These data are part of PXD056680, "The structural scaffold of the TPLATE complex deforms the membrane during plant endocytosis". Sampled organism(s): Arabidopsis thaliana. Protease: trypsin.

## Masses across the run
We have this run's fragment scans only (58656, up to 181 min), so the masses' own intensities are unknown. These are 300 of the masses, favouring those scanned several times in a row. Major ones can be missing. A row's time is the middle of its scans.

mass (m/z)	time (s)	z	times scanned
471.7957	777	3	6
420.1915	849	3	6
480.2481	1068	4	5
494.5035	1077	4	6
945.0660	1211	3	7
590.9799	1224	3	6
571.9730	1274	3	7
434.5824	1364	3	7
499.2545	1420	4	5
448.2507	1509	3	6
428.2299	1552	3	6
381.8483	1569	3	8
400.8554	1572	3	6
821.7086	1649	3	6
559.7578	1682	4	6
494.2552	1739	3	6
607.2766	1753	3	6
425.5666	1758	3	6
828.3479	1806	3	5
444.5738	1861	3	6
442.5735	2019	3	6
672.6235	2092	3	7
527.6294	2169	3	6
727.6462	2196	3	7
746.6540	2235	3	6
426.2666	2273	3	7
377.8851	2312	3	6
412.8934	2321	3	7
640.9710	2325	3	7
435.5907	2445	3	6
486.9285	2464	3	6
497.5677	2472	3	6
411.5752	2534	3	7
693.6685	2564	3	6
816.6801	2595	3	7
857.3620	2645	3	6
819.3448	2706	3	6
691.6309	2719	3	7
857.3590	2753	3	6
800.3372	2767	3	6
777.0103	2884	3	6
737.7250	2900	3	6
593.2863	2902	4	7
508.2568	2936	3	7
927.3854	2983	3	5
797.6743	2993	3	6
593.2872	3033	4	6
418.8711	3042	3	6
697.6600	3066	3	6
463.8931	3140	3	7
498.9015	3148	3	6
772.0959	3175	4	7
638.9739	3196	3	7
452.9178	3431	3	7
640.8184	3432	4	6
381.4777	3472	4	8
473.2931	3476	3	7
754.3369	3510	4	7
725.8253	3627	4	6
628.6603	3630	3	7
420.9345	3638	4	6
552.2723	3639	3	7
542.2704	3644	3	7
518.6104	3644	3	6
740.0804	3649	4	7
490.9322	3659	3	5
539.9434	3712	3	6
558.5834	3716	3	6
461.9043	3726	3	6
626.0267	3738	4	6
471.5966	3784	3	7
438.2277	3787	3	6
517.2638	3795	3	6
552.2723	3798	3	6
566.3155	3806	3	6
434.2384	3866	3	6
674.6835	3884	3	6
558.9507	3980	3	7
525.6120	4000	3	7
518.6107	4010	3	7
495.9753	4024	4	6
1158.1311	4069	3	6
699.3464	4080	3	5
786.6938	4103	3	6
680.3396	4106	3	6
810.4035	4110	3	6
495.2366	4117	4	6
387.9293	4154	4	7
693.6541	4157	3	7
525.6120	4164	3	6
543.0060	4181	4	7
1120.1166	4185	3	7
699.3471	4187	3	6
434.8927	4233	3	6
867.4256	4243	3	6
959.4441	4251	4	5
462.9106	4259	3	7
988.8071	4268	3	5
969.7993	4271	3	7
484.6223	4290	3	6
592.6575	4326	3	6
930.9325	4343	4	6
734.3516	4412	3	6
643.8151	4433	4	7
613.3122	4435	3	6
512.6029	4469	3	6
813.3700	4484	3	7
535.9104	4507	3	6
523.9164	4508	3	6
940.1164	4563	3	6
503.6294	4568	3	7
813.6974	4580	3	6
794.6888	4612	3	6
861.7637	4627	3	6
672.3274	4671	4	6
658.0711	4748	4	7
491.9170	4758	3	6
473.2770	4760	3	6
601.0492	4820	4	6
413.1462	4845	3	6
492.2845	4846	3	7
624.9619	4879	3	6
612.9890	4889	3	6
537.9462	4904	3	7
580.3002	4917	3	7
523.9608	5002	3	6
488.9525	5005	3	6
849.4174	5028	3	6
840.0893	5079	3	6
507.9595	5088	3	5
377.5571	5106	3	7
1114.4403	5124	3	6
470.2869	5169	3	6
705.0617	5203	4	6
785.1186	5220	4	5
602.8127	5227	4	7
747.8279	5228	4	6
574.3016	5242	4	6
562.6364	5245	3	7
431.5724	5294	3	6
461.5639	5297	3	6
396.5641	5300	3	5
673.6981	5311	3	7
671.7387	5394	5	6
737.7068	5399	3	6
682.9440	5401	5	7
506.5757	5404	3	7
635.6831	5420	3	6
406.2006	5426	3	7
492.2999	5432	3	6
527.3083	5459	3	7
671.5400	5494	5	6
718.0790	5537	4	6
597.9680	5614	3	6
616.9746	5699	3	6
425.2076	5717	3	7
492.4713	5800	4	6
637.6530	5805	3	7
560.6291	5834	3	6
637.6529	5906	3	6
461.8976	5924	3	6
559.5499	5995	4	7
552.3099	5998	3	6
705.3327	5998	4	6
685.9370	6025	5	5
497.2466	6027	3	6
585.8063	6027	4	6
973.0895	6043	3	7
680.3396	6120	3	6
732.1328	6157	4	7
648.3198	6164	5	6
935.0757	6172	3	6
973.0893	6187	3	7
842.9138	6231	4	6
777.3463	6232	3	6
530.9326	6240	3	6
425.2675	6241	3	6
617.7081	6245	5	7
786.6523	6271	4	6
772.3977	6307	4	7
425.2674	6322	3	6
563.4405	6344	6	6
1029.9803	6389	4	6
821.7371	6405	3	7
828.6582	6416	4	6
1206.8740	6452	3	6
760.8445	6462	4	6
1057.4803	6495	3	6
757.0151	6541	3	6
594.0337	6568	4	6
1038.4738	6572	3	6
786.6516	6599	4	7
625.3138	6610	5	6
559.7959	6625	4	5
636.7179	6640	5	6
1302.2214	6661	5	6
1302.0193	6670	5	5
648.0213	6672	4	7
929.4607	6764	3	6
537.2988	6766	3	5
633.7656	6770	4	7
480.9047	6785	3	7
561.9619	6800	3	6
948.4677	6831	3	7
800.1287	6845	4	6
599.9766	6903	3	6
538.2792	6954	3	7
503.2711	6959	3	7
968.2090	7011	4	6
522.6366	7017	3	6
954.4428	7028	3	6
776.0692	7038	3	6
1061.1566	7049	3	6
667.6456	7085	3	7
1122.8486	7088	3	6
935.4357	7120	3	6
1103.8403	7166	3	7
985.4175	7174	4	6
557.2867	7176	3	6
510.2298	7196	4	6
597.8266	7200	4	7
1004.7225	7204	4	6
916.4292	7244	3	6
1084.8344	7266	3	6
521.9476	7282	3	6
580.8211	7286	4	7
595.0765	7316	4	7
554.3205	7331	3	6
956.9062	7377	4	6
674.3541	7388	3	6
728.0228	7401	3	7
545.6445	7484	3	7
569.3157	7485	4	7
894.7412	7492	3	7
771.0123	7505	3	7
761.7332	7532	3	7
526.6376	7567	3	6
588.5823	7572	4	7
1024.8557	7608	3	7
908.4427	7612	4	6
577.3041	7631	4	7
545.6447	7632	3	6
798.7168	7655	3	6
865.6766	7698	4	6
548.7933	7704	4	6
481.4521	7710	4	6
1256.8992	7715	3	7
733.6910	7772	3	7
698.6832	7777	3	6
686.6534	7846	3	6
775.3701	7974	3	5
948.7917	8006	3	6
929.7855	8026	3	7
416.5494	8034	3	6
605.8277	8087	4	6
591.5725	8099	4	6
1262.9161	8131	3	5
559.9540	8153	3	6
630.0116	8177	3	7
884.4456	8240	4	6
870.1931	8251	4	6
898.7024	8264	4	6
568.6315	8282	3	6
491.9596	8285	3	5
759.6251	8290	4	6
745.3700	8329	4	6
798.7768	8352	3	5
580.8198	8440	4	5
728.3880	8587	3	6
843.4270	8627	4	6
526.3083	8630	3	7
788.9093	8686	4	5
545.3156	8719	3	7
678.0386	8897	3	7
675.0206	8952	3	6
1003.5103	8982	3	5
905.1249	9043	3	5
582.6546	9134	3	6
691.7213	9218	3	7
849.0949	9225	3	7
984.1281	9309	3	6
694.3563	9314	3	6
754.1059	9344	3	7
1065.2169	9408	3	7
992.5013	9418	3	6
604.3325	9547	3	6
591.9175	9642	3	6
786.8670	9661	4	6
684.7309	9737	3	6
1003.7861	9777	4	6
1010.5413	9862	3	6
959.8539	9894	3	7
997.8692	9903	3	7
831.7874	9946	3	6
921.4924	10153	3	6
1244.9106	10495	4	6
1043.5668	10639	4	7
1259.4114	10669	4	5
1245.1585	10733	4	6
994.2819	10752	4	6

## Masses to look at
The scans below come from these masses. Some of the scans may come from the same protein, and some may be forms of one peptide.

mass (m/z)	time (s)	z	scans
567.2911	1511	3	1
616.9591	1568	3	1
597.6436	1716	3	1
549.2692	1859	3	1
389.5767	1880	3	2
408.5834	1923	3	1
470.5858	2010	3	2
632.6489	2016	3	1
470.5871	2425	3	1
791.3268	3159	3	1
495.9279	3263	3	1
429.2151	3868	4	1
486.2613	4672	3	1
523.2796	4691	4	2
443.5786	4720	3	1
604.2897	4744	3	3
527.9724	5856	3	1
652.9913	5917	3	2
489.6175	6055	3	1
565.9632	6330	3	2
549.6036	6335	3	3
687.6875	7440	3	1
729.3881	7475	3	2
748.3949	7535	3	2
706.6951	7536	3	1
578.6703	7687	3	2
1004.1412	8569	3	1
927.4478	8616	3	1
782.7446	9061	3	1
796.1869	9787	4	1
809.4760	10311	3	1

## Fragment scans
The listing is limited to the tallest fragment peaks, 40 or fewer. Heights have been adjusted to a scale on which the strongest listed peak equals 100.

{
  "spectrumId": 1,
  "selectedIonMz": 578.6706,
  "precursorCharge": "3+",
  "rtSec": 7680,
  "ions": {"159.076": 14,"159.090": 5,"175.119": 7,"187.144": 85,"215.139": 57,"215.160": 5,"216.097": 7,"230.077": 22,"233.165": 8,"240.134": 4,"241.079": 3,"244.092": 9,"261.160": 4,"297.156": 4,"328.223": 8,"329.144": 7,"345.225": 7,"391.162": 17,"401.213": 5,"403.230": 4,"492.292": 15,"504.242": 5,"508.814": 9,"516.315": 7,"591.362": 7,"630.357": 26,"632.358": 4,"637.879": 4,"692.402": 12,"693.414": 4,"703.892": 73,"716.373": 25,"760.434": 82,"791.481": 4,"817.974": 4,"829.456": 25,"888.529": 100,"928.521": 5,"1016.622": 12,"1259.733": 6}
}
Peptide candidates:
- TLLFGE[Carbamidomethyl]KPVTVFGIR [leaning]
From: Glyceraldehyde-3-phosphate dehydrogenase GAPC1, cytosolic (GAPC1, P25858) (or a close relative), if the peptide is right
Matched peaks:
mz,ion
888.529,y8
187.144,a2
760.434,y13^2
703.892,y12^2
215.139,b2
630.357,y11^2
391.162,internal-FGE[Carbamidomethyl]
492.292,y4
1016.622,y9
692.402,y6
244.092,internal-GE[Carbamidomethyl]
508.814,y9^2
328.223,b3
233.165,internal-LF-CO
591.362,y5
345.225,y3
216.097,internal-GE[Carbamidomethyl]-CO
175.119,y1
504.242,internal-LFGE[Carbamidomethyl]
791.481,y7
261.160,internal-LF

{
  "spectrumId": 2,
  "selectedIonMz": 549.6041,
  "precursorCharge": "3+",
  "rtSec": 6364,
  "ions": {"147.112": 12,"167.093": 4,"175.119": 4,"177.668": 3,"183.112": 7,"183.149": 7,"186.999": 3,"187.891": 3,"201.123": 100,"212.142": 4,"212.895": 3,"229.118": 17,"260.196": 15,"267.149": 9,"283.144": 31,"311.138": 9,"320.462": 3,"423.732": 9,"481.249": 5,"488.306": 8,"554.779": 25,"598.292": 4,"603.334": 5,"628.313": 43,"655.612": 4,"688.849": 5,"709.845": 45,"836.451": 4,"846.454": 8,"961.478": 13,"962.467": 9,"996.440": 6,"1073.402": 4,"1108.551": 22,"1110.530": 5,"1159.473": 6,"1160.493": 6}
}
Peptide candidates:
- DLYFFDDKDVELK [confident]
From: Transcription initiation factor TFIID subunit 6b (TAF6B, F4HVA6)
Matched peaks:
mz,ion
201.123,a2
709.845,y11^2
628.313,y10^2
283.144,internal-YF-CO
554.779,y9^2
1108.551,y9
229.118,b2
260.196,y2
961.478,y8
147.112,y1
423.732,y7^2
311.138,internal-YF
488.306,y4
846.454,y7
481.249,y8^2
603.334,y5

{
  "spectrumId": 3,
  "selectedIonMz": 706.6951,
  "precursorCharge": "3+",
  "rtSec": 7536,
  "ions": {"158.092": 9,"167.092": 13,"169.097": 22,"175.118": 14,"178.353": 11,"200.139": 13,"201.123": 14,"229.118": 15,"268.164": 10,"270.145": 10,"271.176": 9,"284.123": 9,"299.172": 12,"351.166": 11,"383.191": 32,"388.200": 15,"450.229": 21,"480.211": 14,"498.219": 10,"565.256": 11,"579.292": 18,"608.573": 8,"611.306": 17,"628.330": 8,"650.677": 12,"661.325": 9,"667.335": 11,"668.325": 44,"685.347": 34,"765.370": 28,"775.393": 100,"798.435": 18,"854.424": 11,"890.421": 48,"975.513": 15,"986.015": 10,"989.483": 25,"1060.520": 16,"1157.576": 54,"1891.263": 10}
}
Peptide candidates:
- [Carbamidomethyl]-QISELGIYPAVDPLDSTSR [tentative]
- QISE[Carbamidomethyl]LGIYPAVDPLDSTSR [doubtful]
Too few site-determining ions to place the modification firmly.
From: ATP synthase subunit beta-1, mitochondrial (At5g08670, P83483) (or a close relative), if the peptide is right
Matched peaks, taking the likeliest candidate:
mz,ion
775.393,y7
1157.576,y11
890.421,y8
668.325,b6-NH3
685.347,b6
383.191,internal-PAVD
989.483,y9
169.097,internal-PA
450.229,y4
579.292,y11^2
798.435,b7
611.306,b5-NH3
1060.520,y10
388.200,y7^2
229.118,internal-LD
201.123,internal-IS
175.118,y1
299.172,b2
565.256,y5
667.335,b6-H2O
268.164,internal-PAV
498.219,b4-NH3
158.092,a1
271.176,a2
628.330,b5

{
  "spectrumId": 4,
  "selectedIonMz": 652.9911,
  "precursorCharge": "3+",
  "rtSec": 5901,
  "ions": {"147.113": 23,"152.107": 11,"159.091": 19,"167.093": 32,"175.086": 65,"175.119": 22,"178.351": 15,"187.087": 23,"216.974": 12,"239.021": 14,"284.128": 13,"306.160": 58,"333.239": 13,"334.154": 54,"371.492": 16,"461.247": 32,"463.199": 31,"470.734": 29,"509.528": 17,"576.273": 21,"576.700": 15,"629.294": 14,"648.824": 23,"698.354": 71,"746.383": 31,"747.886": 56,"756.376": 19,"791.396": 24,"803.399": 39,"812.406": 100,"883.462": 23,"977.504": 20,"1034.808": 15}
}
Peptide candidates:
- FWEVVNLEH[Carbamidomethyl]GIDQTGR [tentative]
- FWEVVNLEHGID[Carbamidomethyl]QTGR [doubtful]
Too few site-determining ions to place the modification firmly.
From: Tubulin beta-7 chain (TUBB7, P29515), if the peptide is right
Matched peaks, taking the likeliest candidate:
mz,ion
812.406,y14^2
698.354,y12^2
306.160,a2
747.886,y13^2
334.154,b2
803.399,y14-H2O^2
461.247,y4
463.199,b3
746.383,y7
470.734,y8^2
648.824,y11^2
175.119,y1
576.273,y5
159.091,W immonium

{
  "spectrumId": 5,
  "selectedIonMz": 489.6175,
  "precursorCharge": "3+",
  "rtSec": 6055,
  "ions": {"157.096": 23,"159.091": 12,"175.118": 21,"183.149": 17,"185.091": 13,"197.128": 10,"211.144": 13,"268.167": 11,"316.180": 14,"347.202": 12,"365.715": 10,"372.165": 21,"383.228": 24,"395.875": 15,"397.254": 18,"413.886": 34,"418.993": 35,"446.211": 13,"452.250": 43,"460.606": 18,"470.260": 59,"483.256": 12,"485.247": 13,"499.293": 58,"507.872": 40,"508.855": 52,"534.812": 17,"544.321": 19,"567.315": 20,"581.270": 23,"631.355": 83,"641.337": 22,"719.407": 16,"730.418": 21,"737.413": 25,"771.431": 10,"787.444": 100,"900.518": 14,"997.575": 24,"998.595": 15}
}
Peptide candidates:
- SPLTAPLGVSFHLK [confident]
From: hypothetical protein (AT9943_LOCUS6756, A0A7G2EA59)
Matched peaks:
mz,ion
787.444,y7
631.355,y5
470.260,b5
499.293,y9^2
452.250,b5-H2O
737.413,b8
997.575,y9
383.228,internal-PLTA
157.096,a2
730.418,y6
372.165,internal-SFH
567.315,b6
544.321,y4
460.606,y13^3
397.254,y3
183.149,internal-PL-CO
534.812,y10^2
719.407,b8-H2O
900.518,y8
316.180,y5^2
211.144,internal-PL
485.247,internal-SFHL
185.091,b2
268.167,internal-PLG
365.715,y6^2

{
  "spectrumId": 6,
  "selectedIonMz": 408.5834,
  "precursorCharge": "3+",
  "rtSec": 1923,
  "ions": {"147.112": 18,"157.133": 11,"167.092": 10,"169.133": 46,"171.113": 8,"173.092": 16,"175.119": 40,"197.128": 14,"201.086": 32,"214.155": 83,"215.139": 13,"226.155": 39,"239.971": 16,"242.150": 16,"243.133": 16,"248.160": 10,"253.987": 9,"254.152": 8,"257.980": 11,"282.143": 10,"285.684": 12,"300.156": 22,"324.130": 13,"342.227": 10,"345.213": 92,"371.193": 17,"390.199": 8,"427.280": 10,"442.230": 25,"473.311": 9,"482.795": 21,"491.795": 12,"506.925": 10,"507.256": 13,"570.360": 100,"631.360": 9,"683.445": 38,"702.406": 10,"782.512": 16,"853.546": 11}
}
Peptide candidates:
- [Carbamidomethyl]-AIEAVLPKPTK [leaning]
From: Chaperone protein dnaJ 2 (ATJ2, P42825), if the peptide is right
Matched peaks:
mz,ion
570.360,y5
345.213,y3
214.155,a2
226.155,internal-PK
683.445,y6
201.086,internal-EA
442.230,b4
300.156,internal-EAV
482.795,y9-H2O^2
147.112,y1
371.193,b3
243.133,internal-IE
173.092,internal-EA-CO
782.512,y7
242.150,b2
215.139,internal-IE-CO
285.684,y5^2
491.795,y9^2
853.546,y8
248.160,y2
427.280,y8^2
342.227,y6^2
282.143,internal-EAV-H2O
473.311,y4
171.113,internal-AV

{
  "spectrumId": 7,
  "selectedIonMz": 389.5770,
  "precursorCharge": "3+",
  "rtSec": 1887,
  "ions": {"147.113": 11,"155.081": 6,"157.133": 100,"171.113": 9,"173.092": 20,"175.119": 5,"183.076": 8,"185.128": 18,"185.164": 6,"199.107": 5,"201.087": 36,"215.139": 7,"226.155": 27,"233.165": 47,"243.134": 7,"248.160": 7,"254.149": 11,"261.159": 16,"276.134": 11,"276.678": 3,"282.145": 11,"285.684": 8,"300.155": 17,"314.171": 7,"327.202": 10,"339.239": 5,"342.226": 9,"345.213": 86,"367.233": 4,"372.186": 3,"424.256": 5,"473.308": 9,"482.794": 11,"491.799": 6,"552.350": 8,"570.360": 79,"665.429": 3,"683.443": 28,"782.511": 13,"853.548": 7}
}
Peptide candidates:
- AIEAVLPKPTK [confident]
From: Chaperone protein dnaJ 2 (ATJ2, P42825)
Matched peaks:
mz,ion
157.133,a2
345.213,y3
570.360,y5
201.087,internal-EA
683.443,y6
226.155,internal-PK
173.092,internal-EA-CO
185.128,b2
300.155,internal-EAV
782.511,y7
482.794,y9-H2O^2
282.145,internal-EAV-H2O
147.113,y1
327.202,y3-H2O
473.308,y4
342.226,y6^2
171.113,internal-AV
183.076,internal-EA-H2O
285.684,y5^2
552.350,y5-H2O
248.160,y2
853.548,y8
314.171,b3
215.139,internal-IE-CO
243.134,internal-IE
491.799,y9^2
339.239,internal-LPK
199.107,internal-PT
424.256,internal-PKPT
665.429,y6-H2O
276.678,y5-H2O^2

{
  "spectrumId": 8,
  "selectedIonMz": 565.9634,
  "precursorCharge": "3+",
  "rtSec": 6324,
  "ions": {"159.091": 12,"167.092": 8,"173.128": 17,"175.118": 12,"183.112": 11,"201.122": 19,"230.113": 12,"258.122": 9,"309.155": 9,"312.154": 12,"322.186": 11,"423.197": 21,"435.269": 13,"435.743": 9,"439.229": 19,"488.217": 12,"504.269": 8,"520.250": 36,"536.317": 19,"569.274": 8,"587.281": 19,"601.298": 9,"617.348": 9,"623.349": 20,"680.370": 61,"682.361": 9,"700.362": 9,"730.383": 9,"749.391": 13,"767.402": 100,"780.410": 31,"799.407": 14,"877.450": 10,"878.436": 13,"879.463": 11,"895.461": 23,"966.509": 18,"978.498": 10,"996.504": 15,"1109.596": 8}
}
Peptide candidates:
- VTEWALTQSGSTLFR [confident]
From: Transcription initiation factor TFIID subunit 6b (TAF6B, F4HVA6)
Matched peaks:
mz,ion
767.402,y7
680.370,y6
895.461,y8
623.349,y5
536.317,y4
201.122,b2
439.229,y8-H2O^2
587.281,b5
173.128,a2
996.504,y9
749.391,y7-H2O
878.436,y8-NH3
435.269,y3
312.154,b3-H2O
159.091,W immonium
175.118,y1
230.113,internal-TQ
322.186,y2
183.112,b2-H2O
877.450,y8-H2O
978.498,y9-H2O
700.362,b6
258.122,internal-WA
569.274,b5-H2O
1109.596,y10

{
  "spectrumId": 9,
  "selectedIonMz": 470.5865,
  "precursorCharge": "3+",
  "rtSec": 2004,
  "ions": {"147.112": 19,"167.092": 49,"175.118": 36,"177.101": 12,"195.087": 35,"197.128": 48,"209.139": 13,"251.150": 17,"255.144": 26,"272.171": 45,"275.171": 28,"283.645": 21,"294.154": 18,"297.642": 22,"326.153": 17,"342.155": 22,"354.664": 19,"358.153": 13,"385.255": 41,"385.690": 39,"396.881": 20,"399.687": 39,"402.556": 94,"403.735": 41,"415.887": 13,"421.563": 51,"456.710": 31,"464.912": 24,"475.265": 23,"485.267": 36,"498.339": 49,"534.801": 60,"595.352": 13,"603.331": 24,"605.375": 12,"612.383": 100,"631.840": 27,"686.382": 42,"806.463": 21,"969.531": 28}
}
Peptide candidates:
- FGHVYH[Carbamidomethyl]NLLPR [fairly confident]
From: Transcription initiation factor TFIID subunit 6b (TAF6B, F4HVA6)
Matched peaks:
mz,ion
612.383,y5
402.556,y9^3
534.801,y8^2
421.563,y10^3
498.339,y4
167.092,internal-GH-CO
272.171,y2
385.255,y3
403.735,y6^2
399.687,b6^2
175.118,y1
485.267,y7^2
195.087,internal-GH
456.710,b7^2
969.531,y7
631.840,y10^2
255.144,y2-NH3
603.331,y9^2
464.912,parent-NH3^3
342.155,b3
806.463,y6
294.154,internal-GHV
595.352,y5-NH3
358.153,internal-YH[Carbamidomethyl]
177.101,a2

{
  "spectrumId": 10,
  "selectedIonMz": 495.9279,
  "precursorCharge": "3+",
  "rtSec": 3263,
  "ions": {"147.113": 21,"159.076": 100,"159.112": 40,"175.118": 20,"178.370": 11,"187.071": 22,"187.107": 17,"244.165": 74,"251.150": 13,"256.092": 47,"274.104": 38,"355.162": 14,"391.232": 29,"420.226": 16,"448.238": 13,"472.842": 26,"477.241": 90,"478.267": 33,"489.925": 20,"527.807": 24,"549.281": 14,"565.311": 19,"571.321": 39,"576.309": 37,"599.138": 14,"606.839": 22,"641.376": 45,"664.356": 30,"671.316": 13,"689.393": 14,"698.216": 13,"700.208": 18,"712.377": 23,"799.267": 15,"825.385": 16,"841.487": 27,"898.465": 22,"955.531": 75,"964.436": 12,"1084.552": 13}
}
Peptide candidates:
- GTDASVNSIHLFPK [confident]
From: Suppressor of mec-8 and unc-52 protein homolog 1 (SMU1, Q8W117)
Matched peaks:
mz,ion
159.076,b2
955.531,y8
244.165,y2
256.092,b3-H2O
641.376,y5
159.112,internal-SV-CO
571.321,y10^2
274.104,b3
478.267,y8^2
664.356,y12^2
391.232,y3
841.487,y7
527.807,y9^2
187.071,internal-DA
606.839,y11^2
147.113,y1
489.925,parent-H2O^3
187.107,internal-SV
251.150,internal-IH
964.436,b10-H2O

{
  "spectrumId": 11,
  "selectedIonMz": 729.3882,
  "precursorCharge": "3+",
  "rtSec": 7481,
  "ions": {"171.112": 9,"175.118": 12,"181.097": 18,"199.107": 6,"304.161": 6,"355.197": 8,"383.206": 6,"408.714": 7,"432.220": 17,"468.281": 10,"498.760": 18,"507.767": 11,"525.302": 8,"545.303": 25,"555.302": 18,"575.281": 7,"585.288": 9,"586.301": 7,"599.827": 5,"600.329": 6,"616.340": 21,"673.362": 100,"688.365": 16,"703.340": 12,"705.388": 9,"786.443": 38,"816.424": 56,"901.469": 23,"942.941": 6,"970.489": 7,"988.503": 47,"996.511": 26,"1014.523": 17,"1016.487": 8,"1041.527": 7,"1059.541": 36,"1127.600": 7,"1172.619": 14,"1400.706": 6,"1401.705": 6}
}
Peptide candidates:
- IPSAVGYQPTLASDLGALQER [confident]
From: ATP synthase subunit beta-1, mitochondrial (At5g08670, P83483) (or a close relative)
Matched peaks:
mz,ion
673.362,y6
816.424,b8
988.503,y9
786.443,y7
1059.541,y10
996.511,b10-H2O
545.303,y4
901.469,y8
616.340,y5
181.097,internal-PT-H2O
432.220,y3
1014.523,b10
688.365,b7
1172.619,y11
175.118,y1
468.281,b5
585.288,internal-PTLASD
171.112,internal-AV
355.197,internal-PSAV
525.302,b6
575.281,internal-PSAVGY
1127.600,b11
1041.527,y10-H2O
970.489,y9-H2O
1401.705,b14 iso1
1400.706,b14
199.107,internal-PT
304.161,y2

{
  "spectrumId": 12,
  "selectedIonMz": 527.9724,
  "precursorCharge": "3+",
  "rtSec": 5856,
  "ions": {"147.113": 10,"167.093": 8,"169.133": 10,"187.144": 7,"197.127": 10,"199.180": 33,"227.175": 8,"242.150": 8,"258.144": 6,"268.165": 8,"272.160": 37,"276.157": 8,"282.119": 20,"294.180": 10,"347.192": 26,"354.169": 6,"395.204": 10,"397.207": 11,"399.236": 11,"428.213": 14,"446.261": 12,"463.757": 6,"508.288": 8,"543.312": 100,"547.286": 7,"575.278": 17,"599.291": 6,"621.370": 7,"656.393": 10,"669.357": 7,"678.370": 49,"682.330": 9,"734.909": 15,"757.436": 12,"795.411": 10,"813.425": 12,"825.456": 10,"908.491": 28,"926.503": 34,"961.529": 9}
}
Peptide candidates:
- LISH[Carbamidomethyl]LGFTLPVAEK [leaning]
From: Protein transport protein SEC31 homolog B (SEC31B, Q8L611), if the peptide is right
Matched peaks:
mz,ion
543.312,y5
678.370,y12^2
272.160,y5^2
926.503,b8
199.180,a2
908.491,b8-H2O
347.192,y3
282.119,internal-SH[Carbamidomethyl]
734.909,y13^2
446.261,y4
757.436,y7
397.207,internal-PVAE
825.456,b7
147.113,y1
656.393,y6
197.127,internal-PV
169.133,internal-PV-CO
395.204,internal-ISH[Carbamidomethyl]
961.529,y9
276.157,y2
268.165,internal-PVA
508.288,b4
227.175,b2
621.370,b5
669.357,y12-H2O^2
258.144,y2-H2O
463.757,b8^2

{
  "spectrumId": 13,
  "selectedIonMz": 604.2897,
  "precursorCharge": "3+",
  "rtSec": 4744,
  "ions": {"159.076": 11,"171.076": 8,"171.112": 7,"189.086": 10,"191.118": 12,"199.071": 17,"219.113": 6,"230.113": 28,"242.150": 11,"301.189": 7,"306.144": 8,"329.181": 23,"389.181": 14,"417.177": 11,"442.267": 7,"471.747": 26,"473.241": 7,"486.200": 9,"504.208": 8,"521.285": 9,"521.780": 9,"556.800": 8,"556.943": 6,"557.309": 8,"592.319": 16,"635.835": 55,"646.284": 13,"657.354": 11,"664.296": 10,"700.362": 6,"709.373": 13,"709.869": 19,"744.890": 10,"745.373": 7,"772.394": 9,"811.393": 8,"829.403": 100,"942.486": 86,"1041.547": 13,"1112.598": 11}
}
Peptide candidates: no peptide assigned

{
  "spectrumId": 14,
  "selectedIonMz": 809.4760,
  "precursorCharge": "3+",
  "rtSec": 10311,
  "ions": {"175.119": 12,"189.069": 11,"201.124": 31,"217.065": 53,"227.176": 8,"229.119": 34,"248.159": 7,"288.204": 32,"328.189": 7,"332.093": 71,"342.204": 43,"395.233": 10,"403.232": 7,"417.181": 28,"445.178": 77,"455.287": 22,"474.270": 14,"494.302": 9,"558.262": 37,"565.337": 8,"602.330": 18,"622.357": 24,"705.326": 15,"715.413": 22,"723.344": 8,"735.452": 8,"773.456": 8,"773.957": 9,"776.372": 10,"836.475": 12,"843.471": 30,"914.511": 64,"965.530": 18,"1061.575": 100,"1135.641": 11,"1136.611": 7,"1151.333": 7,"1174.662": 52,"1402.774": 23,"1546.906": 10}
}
Peptide candidates:
- DLLLLDVVPLSLGIETLGAVFTK [confident]
From: Heat shock 70 kDa protein 9, mitochondrial (HSP70-9, Q8GUM2)
Matched peaks:
mz,ion
1061.575,y10-NH3
342.204,b3
229.119,b2
201.124,a2
622.357,y6
455.287,b4
965.530,y9
474.270,y9-H2O^2
836.475,y8
1135.641,y11
395.233,y3
773.957,y15^2 iso1
494.302,y4
565.337,y5
773.456,y15^2
735.452,y7
248.159,y2
328.189,internal-LDV

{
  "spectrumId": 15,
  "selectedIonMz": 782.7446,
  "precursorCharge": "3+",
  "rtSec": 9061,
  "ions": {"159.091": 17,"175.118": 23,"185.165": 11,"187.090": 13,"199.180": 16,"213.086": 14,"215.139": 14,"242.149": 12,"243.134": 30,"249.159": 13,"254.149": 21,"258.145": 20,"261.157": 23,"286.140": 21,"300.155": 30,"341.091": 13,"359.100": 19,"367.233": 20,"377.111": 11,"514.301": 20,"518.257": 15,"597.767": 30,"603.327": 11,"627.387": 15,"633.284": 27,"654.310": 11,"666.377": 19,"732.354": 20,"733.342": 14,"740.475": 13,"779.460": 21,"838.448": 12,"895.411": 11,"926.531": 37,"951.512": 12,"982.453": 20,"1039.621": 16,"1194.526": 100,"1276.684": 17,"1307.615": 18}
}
Peptide candidates:
- LEGLPGVLFILPDSYVDQENK [confident]
From: Multiple organellar RNA editing factor 5, chloroplastic/mitochondrial (MORF5, Q9C7Y2)
Matched peaks:
mz,ion
1194.526,y10
926.531,b9
300.155,b3
243.134,b2
597.767,y10^2
633.284,y5
261.157,y2
254.149,internal-PGV
779.460,b8
982.453,y8
514.301,internal-PGVLF
732.354,y6
367.233,internal-LPGV
666.377,b7
1307.615,y11
1039.621,b10
518.257,y4
627.387,internal-PGVLFI
213.086,internal-PD
215.139,a2
187.090,y3-NH3^2
895.411,y7
654.310,y11^2

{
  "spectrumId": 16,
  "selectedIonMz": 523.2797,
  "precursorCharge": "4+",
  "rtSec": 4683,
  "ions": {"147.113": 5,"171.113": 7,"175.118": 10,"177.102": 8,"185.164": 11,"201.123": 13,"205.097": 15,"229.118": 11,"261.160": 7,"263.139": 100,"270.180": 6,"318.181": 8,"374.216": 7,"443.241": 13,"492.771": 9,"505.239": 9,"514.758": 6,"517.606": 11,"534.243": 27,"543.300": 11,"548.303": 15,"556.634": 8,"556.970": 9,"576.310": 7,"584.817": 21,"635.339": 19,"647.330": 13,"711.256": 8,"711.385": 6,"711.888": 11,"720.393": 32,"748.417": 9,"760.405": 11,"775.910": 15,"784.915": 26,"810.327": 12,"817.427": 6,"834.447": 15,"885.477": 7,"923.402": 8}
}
Peptide candidates:
- FGIVE[Carbamidomethyl]GLMTTVHSITATQK [doubtful]
- FGIVEGLM[Carbamidomethyl]TTVHSITATQK [doubtful]
Too few site-determining ions to place the modification firmly.
From: Glyceraldehyde-3-phosphate dehydrogenase GAPC1, cytosolic (GAPC1, P25858) (or a close relative), if the peptide is right
Matched peaks, taking the likeliest candidate:
mz,ion
584.817,y11-H2O^2
205.097,b2
548.303,y5
443.241,y8^2
543.300,y10^2
492.771,y9^2
748.417,y7
318.181,b3
177.102,a2
885.477,y8
270.180,internal-GIV
147.113,y1

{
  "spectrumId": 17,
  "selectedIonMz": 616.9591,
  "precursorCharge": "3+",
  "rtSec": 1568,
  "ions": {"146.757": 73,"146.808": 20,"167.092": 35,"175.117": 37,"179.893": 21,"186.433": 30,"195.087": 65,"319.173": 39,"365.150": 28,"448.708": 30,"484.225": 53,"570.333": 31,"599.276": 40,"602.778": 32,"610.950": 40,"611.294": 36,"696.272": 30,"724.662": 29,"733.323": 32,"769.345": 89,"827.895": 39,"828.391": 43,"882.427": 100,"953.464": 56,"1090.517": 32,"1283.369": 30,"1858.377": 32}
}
Peptide candidates:
- GHTSYVNHAIFTSDGSR [confident]
From: Suppressor of mec-8 and unc-52 protein homolog 1 (SMU1, Q8W117)
Matched peaks:
mz,ion
882.427,y8
769.345,y7
195.087,b2
953.464,y9
484.225,b9^2
828.391,y15^2 iso1
610.950,parent-H2O^3
319.173,y3
827.895,y15^2
175.117,y1
611.294,parent-NH3^3
167.092,a2
1090.517,y10
602.778,y11^2
448.708,b8^2
365.150,b4-H2O

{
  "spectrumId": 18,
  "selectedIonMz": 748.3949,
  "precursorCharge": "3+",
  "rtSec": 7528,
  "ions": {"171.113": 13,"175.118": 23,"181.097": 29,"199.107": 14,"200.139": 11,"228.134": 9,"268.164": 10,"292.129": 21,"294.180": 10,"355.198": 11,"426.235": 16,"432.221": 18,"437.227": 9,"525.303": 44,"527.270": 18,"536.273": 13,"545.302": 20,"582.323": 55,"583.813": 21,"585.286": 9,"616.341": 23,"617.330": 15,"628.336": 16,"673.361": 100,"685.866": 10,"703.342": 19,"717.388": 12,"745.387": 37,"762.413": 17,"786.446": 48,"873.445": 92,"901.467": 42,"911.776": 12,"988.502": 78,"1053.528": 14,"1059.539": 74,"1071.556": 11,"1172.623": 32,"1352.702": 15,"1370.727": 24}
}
Relative to scan 11, this peptide measures about 57.02 Da heavier. The peaks in common include scan 11's y4, y5, y6, y7, y8, y9, y10 and y11. Moved by the same mass: that scan's b5 to 525.303, b6 to 582.323, b7 to 745.387, b8 to 873.445, b10 to 1071.556.
Peptide candidates:
- [Carbamidomethyl]-IPSAVGYQPTLASDLGALQER [fairly confident]
From: ATP synthase subunit beta-1, mitochondrial (At5g08670, P83483) (or a close relative)
Matched peaks:
mz,ion
673.361,y6
873.445,b8
988.502,y9
1059.539,y10
582.323,b6
786.446,y7
525.303,b5
901.467,y8
745.387,b7
1172.623,y11
181.097,internal-PT-H2O
1370.727,y13
616.341,y5
175.118,y1
292.129,internal-YQ
545.302,y4
432.221,y3
628.336,y12-H2O^2
426.235,b4
1352.702,y13-H2O
199.107,internal-PT
1053.528,b10-H2O
171.113,b1
717.388,a7
355.198,b3
1071.556,b10
268.164,b2
685.866,y13^2
585.286,internal-PTLASD
228.134,internal-AVG

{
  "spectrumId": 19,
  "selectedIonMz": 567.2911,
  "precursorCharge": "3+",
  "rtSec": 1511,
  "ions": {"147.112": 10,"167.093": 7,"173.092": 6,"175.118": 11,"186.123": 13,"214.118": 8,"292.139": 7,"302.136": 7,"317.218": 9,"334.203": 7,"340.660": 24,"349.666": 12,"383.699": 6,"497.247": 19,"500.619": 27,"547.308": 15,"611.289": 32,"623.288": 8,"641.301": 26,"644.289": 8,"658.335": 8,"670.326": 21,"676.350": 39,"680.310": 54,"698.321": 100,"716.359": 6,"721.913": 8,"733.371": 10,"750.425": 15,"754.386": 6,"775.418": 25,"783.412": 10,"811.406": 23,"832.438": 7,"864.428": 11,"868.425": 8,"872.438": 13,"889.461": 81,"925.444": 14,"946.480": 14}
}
Peptide candidates:
- [Carbamidomethyl]-RPADNSINVETEAVK [leaning]
From: GBF-interacting protein 1 N-terminal domain-containing protein (Q9LVK1), if the peptide is right
Matched peaks:
mz,ion
698.321,b6
889.461,y8
680.310,b6-H2O
676.350,y6
611.289,b5
775.418,y7
340.660,b6-H2O^2
811.406,b7
670.326,a6
497.247,b4
547.308,y5
925.444,b8
186.123,internal-NV-CO
872.438,y8-NH3
349.666,b6^2
147.112,y1
783.412,a7
317.218,y3
658.335,y6-H2O
214.118,internal-NV
302.136,internal-TEA

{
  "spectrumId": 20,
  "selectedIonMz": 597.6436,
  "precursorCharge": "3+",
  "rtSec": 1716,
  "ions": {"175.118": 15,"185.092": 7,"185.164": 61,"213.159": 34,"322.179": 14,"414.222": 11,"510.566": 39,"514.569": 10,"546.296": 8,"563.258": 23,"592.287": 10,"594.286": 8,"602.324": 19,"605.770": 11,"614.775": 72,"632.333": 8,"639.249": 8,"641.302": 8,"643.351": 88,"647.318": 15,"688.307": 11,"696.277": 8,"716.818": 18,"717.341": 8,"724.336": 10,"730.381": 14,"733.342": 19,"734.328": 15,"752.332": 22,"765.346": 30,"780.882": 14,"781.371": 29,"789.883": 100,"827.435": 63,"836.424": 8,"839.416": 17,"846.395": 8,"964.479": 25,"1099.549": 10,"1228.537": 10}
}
Peptide candidates:
- LVLGDH[Carbamidomethyl]GSQPSPSNVAR [leaning]
From: Exocyst complex component SEC10b (SEC10b, X5JB51) (or a close relative), if the peptide is right
Matched peaks:
mz,ion
789.883,y15^2
643.351,y6
827.435,y8
185.164,a2
213.159,b2
781.371,y15-NH3^2
964.479,b9
733.342,y14^2
839.416,y16^2
175.118,y1
647.318,y12^2
730.381,y7
322.179,y6^2
780.882,y15-H2O^2
414.222,y8^2
724.336,y14-H2O^2
1099.549,y11
546.296,y5
836.424,b8
185.092,internal-PS

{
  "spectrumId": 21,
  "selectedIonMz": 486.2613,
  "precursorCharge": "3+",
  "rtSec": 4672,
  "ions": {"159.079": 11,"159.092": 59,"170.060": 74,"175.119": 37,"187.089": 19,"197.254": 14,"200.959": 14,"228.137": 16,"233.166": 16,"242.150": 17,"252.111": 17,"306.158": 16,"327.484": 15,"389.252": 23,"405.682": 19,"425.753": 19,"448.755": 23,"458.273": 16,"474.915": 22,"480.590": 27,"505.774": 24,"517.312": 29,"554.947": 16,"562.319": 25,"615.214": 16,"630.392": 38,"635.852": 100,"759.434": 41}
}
Peptide candidates:
- WFLNHELQTIR [confident]
From: Alpha/beta-Hydrolases superfamily protein (MHK10.17, F4IN30)
Matched peaks:
mz,ion
635.852,y10^2
159.092,W immonium
759.434,y6
630.392,y5
175.119,y1
517.312,y4
480.590,parent-NH3^3
562.319,y9^2
505.774,y8^2
448.755,y7^2
389.252,y3
405.682,b6-NH3^2
242.150,internal-LQ
252.111,internal-NH
228.137,internal-LN
306.158,a2

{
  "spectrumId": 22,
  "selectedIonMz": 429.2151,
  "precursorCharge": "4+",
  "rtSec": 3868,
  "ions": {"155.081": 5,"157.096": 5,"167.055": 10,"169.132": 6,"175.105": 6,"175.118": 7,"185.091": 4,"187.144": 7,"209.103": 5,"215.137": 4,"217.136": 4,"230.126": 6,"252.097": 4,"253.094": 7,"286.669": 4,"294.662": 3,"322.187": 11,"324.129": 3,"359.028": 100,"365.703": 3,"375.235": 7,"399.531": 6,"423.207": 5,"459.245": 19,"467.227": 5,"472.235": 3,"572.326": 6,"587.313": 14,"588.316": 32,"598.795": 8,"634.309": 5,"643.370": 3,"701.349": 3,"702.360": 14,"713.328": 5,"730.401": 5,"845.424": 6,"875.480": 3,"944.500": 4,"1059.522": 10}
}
Peptide candidates:
- TTLMAHDVDSALHFR [confident]
From: Transcription initiation factor TFIID subunit 6b (TAF6B, F4HVA6)
Matched peaks:
mz,ion
459.245,y3
322.187,y2
1059.522,y9
598.795,y10^2
175.118,y1
230.126,y3^2
845.424,y7
175.105,a2
399.531,y10^3
572.326,y4
423.207,y11^3
634.309,y11^2
730.401,y6
944.500,y8
185.091,b2-H2O
286.669,y4^2
365.703,y6^2
643.370,y5
324.129,internal-AHD

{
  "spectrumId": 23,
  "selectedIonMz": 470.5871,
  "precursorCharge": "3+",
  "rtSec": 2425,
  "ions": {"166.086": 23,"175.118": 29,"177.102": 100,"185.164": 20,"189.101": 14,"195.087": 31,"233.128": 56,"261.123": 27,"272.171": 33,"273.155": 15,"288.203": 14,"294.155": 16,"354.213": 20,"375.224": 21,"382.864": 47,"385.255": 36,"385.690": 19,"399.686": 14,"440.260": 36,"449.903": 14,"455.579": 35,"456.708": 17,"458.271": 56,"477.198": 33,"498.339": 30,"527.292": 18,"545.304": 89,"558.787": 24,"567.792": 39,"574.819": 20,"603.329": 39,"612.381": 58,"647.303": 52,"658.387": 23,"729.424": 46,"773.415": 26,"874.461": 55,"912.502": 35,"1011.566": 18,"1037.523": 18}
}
The same precursor as scan 9, but 7 min later. A modification may sit on another residue here, which would move the fragments between the two sites. The peaks in common include that scan's b6^2, b7^2, y1, y2, y3, y4 and y5.
Peptide candidates:
- [Carbamidomethyl]-FGHVYHNLLPR [leaning]
- FGH[Carbamidomethyl]VYHNLLPR [doubtful]
Too few site-determining ions to place the modification firmly.
From: Transcription initiation factor TFIID subunit 6b (TAF6B, F4HVA6)
Matched peaks, taking the likeliest candidate:
mz,ion
177.102,a1
612.381,y5
603.329,y10^2
385.255,y3
912.502,y7
272.171,y2
498.339,y4
175.118,y1
375.224,y6^2
574.819,y9^2
1011.566,y8
456.708,b7^2
294.155,internal-GHV
399.686,b6^2

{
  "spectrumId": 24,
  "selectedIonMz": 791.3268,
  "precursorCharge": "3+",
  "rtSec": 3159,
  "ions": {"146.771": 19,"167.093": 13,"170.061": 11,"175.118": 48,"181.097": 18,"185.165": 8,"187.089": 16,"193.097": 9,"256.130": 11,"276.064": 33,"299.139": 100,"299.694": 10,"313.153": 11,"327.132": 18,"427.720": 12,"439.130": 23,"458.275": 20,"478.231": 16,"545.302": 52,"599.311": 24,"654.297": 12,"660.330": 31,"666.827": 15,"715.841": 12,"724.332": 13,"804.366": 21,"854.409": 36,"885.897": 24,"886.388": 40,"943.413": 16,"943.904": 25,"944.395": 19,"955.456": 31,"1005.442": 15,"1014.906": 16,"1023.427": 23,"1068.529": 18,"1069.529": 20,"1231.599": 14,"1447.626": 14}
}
Peptide candidates:
- YYC[Carbamidomethyl]DYC[Carbamidomethyl]DTYLTH[Carbamidomethyl]DSPSVR [fairly confident]
From: U1 small nuclear ribonucleoprotein C (At4g03120, Q56XE4)
Matched peaks:
mz,ion
299.139,a2
545.302,y5
175.118,y1
854.409,y7
276.064,internal-C[Carbamidomethyl]D
660.330,y6
955.456,y8
885.897,y14^2
439.130,internal-YC[Carbamidomethyl]D
1023.427,y16^2
804.366,y13^2
1069.529,y9 iso1
458.275,y4
327.132,b2
1068.529,y9
478.231,y8^2
943.413,y15^2
1014.906,y16-NH3^2
666.827,y11^2
1231.599,y10
724.332,y12^2
715.841,y12-NH3^2

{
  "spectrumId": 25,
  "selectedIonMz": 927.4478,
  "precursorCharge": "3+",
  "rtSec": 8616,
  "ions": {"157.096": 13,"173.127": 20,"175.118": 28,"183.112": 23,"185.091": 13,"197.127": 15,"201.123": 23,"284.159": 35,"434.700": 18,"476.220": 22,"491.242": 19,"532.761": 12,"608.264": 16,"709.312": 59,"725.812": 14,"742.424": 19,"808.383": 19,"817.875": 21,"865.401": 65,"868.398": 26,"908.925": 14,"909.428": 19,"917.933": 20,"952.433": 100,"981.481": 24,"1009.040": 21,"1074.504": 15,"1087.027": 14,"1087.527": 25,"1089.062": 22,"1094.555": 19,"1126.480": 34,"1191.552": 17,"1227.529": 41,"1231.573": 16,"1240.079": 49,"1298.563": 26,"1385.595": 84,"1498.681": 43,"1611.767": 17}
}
Peptide candidates: unassigned

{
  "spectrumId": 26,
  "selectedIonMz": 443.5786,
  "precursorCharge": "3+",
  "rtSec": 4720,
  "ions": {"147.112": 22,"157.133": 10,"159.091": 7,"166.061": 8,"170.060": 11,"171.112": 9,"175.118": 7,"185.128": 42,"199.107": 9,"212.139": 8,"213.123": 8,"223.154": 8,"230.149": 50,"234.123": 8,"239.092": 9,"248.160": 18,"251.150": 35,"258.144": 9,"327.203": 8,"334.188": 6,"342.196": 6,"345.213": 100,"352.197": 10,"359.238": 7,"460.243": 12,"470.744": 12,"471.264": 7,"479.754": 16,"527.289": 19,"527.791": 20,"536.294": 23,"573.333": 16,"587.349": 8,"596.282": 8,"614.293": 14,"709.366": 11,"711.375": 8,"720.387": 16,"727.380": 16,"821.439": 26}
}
Peptide candidates:
- [Carbamidomethyl]-SLLHTFLDPTK [leaning]
From: Transcription initiation factor TFIID subunit 6b (TAF6B, F4HVA6), if the peptide is right
Matched peaks:
mz,ion
345.213,y3
230.149,a2
251.150,internal-LH
821.439,y7
536.294,y9^2
147.112,y1
527.791,y9-H2O^2 iso1
527.289,y9-H2O^2
248.160,y2
479.754,y8^2
720.387,y6
470.744,y8-H2O^2
460.243,y4
352.197,internal-LHT
199.107,internal-PT
258.144,b2
171.112,internal-PT-CO
327.203,y3-H2O
223.154,internal-LH-CO
334.188,internal-LHT-H2O

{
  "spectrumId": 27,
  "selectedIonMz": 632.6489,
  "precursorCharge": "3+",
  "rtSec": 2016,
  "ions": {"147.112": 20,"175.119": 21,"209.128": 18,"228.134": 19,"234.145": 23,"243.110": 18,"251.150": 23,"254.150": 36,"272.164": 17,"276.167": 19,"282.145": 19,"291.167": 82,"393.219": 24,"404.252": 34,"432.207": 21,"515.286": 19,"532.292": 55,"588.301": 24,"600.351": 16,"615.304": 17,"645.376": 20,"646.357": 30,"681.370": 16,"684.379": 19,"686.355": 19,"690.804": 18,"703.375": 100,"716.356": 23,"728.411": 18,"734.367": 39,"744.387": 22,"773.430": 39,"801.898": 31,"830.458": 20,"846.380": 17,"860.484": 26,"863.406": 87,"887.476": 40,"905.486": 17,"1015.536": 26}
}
Peptide candidates:
- E[Carbamidomethyl]ILHIQGGQC[Carbamidomethyl]GNQIGSK [doubtful]
- EILH[Carbamidomethyl]IQGGQC[Carbamidomethyl]GNQIGSK [doubtful]
- [Carbamidomethyl]-EILHIQGGQC[Carbamidomethyl]GNQIGSK [doubtful]
Too few site-determining ions to place the modification firmly.
From: Tubulin beta-7 chain (TUBB7, P29515) (or a close relative), if the peptide is right
Matched peaks, taking the likeliest candidate:
mz,ion
703.375,y7
863.406,y8
291.167,y3
532.292,b4-H2O
887.476,b8-H2O
773.430,b6-H2O
404.252,y4
646.357,y6
1015.536,b9-H2O
251.150,internal-LH
234.145,y2
432.207,y8^2
147.112,y1
830.458,b7-H2O
645.376,b5-H2O
686.355,y7-NH3
515.286,y5-NH3
282.145,b2-H2O
243.110,internal-NQ
905.486,b8
846.380,y8-NH3
272.164,a2

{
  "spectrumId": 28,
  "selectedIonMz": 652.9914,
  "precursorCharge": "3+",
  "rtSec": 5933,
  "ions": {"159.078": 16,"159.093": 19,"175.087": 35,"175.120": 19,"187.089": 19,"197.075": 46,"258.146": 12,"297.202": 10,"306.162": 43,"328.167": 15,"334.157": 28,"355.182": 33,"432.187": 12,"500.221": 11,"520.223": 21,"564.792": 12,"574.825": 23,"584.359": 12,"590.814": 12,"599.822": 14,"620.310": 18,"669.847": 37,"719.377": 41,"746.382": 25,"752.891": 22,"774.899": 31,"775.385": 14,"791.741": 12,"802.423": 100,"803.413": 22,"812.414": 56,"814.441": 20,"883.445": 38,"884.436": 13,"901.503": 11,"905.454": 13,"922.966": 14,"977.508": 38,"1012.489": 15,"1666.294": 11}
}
Peptide candidates:
- FWE[Carbamidomethyl]VVNLEHGIDQTGR [fairly confident]
From: Tubulin beta-7 chain (TUBB7, P29515)
Matched peaks:
mz,ion
812.414,y14^2
306.162,a2
719.377,y13^2
883.445,y8
669.847,y12^2
334.157,b2
746.382,y7
803.413,y14-H2O^2
520.223,b3
175.120,y1
159.093,W immonium
620.310,y11^2
159.078,internal-TG
1012.489,y9
905.454,y15^2

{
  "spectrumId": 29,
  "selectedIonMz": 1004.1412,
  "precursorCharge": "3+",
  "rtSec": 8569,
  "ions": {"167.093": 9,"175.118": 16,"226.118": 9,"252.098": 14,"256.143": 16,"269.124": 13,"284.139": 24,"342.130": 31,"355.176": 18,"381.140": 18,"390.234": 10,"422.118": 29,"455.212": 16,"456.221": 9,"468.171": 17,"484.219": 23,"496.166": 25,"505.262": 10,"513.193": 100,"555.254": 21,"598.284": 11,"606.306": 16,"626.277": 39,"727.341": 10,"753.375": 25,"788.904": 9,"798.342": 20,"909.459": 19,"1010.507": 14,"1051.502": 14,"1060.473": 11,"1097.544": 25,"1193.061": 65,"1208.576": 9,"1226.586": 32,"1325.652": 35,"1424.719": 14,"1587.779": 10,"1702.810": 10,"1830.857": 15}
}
Peptide candidates:
- [Carbamidomethyl]-NPEDIPWAEAGADYVVESTGVFTDKDK [leaning]
From: Glyceraldehyde-3-phosphate dehydrogenase GAPC1, cytosolic (GAPC1, P25858), if the peptide is right
Matched peaks:
mz,ion
513.193,b4
1193.061,y22^2
626.277,b5
1325.652,y12
1226.586,y11
342.130,internal-PED
753.375,y6
496.166,b4-NH3
1097.544,y10
284.139,internal-PW
484.219,internal-PWAE
555.254,internal-PWAEA
909.459,y8
355.176,internal-PWA
381.140,b3-NH3
256.143,internal-PW-CO
606.306,y5
455.212,internal-PEDI
1830.857,y17
1424.719,y13
1051.502,y20^2
252.098,b2-NH3
1010.507,y9
269.124,b2
598.284,a5
390.234,y3
505.262,y4
1587.779,y14
1702.810,y15
1208.576,y11-H2O

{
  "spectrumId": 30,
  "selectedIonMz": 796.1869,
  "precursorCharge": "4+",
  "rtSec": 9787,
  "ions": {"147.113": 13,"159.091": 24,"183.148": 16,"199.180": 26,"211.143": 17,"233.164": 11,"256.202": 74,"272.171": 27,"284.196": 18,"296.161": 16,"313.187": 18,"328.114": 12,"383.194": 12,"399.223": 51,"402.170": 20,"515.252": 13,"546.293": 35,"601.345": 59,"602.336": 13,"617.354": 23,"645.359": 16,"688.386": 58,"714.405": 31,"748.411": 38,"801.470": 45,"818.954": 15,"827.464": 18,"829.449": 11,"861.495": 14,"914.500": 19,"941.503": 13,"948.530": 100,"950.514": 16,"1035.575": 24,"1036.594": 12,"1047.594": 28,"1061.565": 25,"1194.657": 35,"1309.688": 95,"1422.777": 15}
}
Peptide candidates:
- QALASLEIDPGLHPLVPFFTSFIAEEIVK [fairly confident]
From: Transcription initiation factor TFIID subunit 6b (TAF6B, F4HVA6)
Matched peaks:
mz,ion
948.530,y8
688.386,y6
801.470,y7
1035.575,y9
617.354,y5
313.187,b3
296.161,b3-NH3
818.954,b16-H2O^2
941.503,b9
147.113,y1
383.194,internal-IDPG

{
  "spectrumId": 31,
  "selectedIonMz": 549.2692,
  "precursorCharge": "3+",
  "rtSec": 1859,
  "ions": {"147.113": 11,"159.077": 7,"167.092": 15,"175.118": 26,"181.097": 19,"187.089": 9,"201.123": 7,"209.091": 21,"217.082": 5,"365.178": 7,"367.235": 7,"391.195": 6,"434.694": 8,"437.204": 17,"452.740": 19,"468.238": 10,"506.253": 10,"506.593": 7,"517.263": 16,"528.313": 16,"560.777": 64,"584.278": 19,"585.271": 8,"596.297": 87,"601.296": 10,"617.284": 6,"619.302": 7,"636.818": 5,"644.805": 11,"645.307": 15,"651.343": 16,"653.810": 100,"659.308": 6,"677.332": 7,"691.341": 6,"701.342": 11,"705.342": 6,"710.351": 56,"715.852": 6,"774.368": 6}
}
Peptide candidates:
- EPLDASEFRPQNSR [confident]
From: Ubiquitin-activating enzyme E1 2 (UBA2, P92974)
Matched peaks:
mz,ion
653.810,y11^2
596.297,y10^2
560.777,y9^2
710.351,y12^2
175.118,y1
209.091,b2-H2O
452.740,y7^2
584.278,y5-NH3
437.204,b4-H2O
517.263,y8^2
645.307,y11-H2O^2 iso1
701.342,y12-H2O^2
644.805,y11-H2O^2
506.253,y13^3
159.077,internal-AS
217.082,internal-SE

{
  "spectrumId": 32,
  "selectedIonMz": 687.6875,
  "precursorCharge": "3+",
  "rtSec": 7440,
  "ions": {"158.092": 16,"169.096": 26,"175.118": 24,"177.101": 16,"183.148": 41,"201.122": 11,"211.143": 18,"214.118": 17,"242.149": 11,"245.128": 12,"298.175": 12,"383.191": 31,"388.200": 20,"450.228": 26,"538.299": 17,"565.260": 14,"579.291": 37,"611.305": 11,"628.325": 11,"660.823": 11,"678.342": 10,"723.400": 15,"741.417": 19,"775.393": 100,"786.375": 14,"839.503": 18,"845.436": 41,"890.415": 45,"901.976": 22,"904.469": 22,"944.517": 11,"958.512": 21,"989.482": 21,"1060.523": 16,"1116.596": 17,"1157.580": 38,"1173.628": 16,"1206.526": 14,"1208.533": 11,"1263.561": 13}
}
Peptide candidates:
- QISELGIYPAVDPLDSTSR [confident]
From: ATP synthase subunit beta-1, mitochondrial (At5g08670, P83483) (or a close relative)
Matched peaks:
mz,ion
775.393,y7
890.415,y8
183.148,internal-PL-CO
1157.580,y11
579.291,y11^2
383.191,internal-PAVD
169.096,internal-PA
450.228,y4
175.118,y1
904.469,b8
989.482,y9
388.200,y7^2
741.417,b7
211.143,internal-PL
158.092,y1-NH3
1060.523,y10
723.400,b7-H2O
565.260,y5
245.128,y2-NH3
628.325,b6
242.149,b2
660.823,y12^2
611.305,b6-NH3
201.122,internal-IS
678.342,y6

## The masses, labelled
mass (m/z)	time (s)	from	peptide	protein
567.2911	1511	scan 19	[Carbamidomethyl]-RPADNSINVETEAVK (uncertain)	GBF-interacting protein 1 N-terminal domain-containing protein (Q9LVK1), if the peptide is right
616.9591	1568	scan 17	GHTSYVNHAIFTSDGSR	SMU1
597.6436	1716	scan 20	LVLGDH[Carbamidomethyl]GSQPSPSNVAR (uncertain)	SEC10b (or a close relative), if the peptide is right
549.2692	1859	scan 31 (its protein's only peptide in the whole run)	EPLDASEFRPQNSR	UBA2 (rests on one peptide)
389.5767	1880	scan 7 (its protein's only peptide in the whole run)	AIEAVLPKPTK	ATJ2 (rests on one peptide)
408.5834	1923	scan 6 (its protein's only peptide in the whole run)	[Carbamidomethyl]-AIEAVLPKPTK (uncertain)	ATJ2, if the peptide is right (rests on one peptide)
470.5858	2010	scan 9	FGHVYH[Carbamidomethyl]NLLPR	TAF6B
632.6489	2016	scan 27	E[Carbamidomethyl]ILHIQGGQC[Carbamidomethyl]GNQIGSK (only a guess)	TUBB7 (or a close relative), if the peptide is right
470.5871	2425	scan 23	[Carbamidomethyl]-FGHVYHNLLPR (site uncertain)	TAF6B
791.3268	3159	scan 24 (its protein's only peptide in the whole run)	YYC[Carbamidomethyl]DYC[Carbamidomethyl]DTYLTH[Carbamidomethyl]DSPSVR	At4g03120 (rests on one peptide)
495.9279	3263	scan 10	GTDASVNSIHLFPK	SMU1
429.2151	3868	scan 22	TTLMAHDVDSALHFR	TAF6B
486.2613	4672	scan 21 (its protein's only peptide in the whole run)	WFLNHELQTIR	MHK10.17 (rests on one peptide)
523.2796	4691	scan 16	FGIVE[Carbamidomethyl]GLMTTVHSITATQK (only a guess)	GAPC1 (or a close relative), if the peptide is right
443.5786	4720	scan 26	[Carbamidomethyl]-SLLHTFLDPTK (uncertain)	TAF6B, if the peptide is right
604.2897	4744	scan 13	unknown	-
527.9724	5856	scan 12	LISH[Carbamidomethyl]LGFTLPVAEK (uncertain)	SEC31B, if the peptide is right
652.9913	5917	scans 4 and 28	FWE[Carbamidomethyl]VVNLEHGIDQTGR	TUBB7
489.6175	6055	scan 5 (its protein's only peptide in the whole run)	SPLTAPLGVSFHLK	hypothetical protein (A0A7G2EA59) (rests on one peptide)
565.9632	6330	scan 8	VTEWALTQSGSTLFR	TAF6B
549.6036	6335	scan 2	DLYFFDDKDVELK	TAF6B
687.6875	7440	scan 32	QISELGIYPAVDPLDSTSR	At5g08670 (or a close relative)
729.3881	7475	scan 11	IPSAVGYQPTLASDLGALQER	At5g08670 (or a close relative)
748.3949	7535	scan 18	[Carbamidomethyl]-IPSAVGYQPTLASDLGALQER	At5g08670 (or a close relative)
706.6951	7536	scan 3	[Carbamidomethyl]-QISELGIYPAVDPLDSTSR (uncertain)	At5g08670 (or a close relative), if the peptide is right
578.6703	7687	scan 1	TLLFGE[Carbamidomethyl]KPVTVFGIR (uncertain)	GAPC1 (or a close relative), if the peptide is right
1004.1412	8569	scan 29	[Carbamidomethyl]-NPEDIPWAEAGADYVVESTGVFTDKDK (uncertain)	GAPC1, if the peptide is right
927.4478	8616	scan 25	unknown	-
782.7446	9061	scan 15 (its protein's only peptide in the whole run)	LEGLPGVLFILPDSYVDQENK	MORF5 (rests on one peptide)
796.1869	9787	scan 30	QALASLEIDPGLHPLVPFFTSFIAEEIVK	TAF6B
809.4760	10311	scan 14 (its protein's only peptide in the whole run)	DLLLLDVVPLSLGIETLGAVFTK	HSP70-9 (rests on one peptide)

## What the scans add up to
- Scans 2, 8, 9, 22, 23 and 30: 5 peptides of Transcription initiation factor TFIID subunit 6b (TAF6B, F4HVA6). These scans cover residues 75-89, 110-122, 191-234 and 306-316 of its 527 residues. Scan 26 may belong here too.
- Scans 10 and 17: 2 peptides of Suppressor of mec-8 and unc-52 protein homolog 1 (SMU1, Q8W117). These scans cover residues 345-361 and 393-406 of its 511 residues.
- Scans 11, 18 and 32: 2 peptides of ATP synthase subunit beta-1, mitochondrial (At5g08670, P83483). These scans cover residues 352-372 and 415-433 of its 556 residues. Each could also come from a close relative. Scan 3 may belong here too.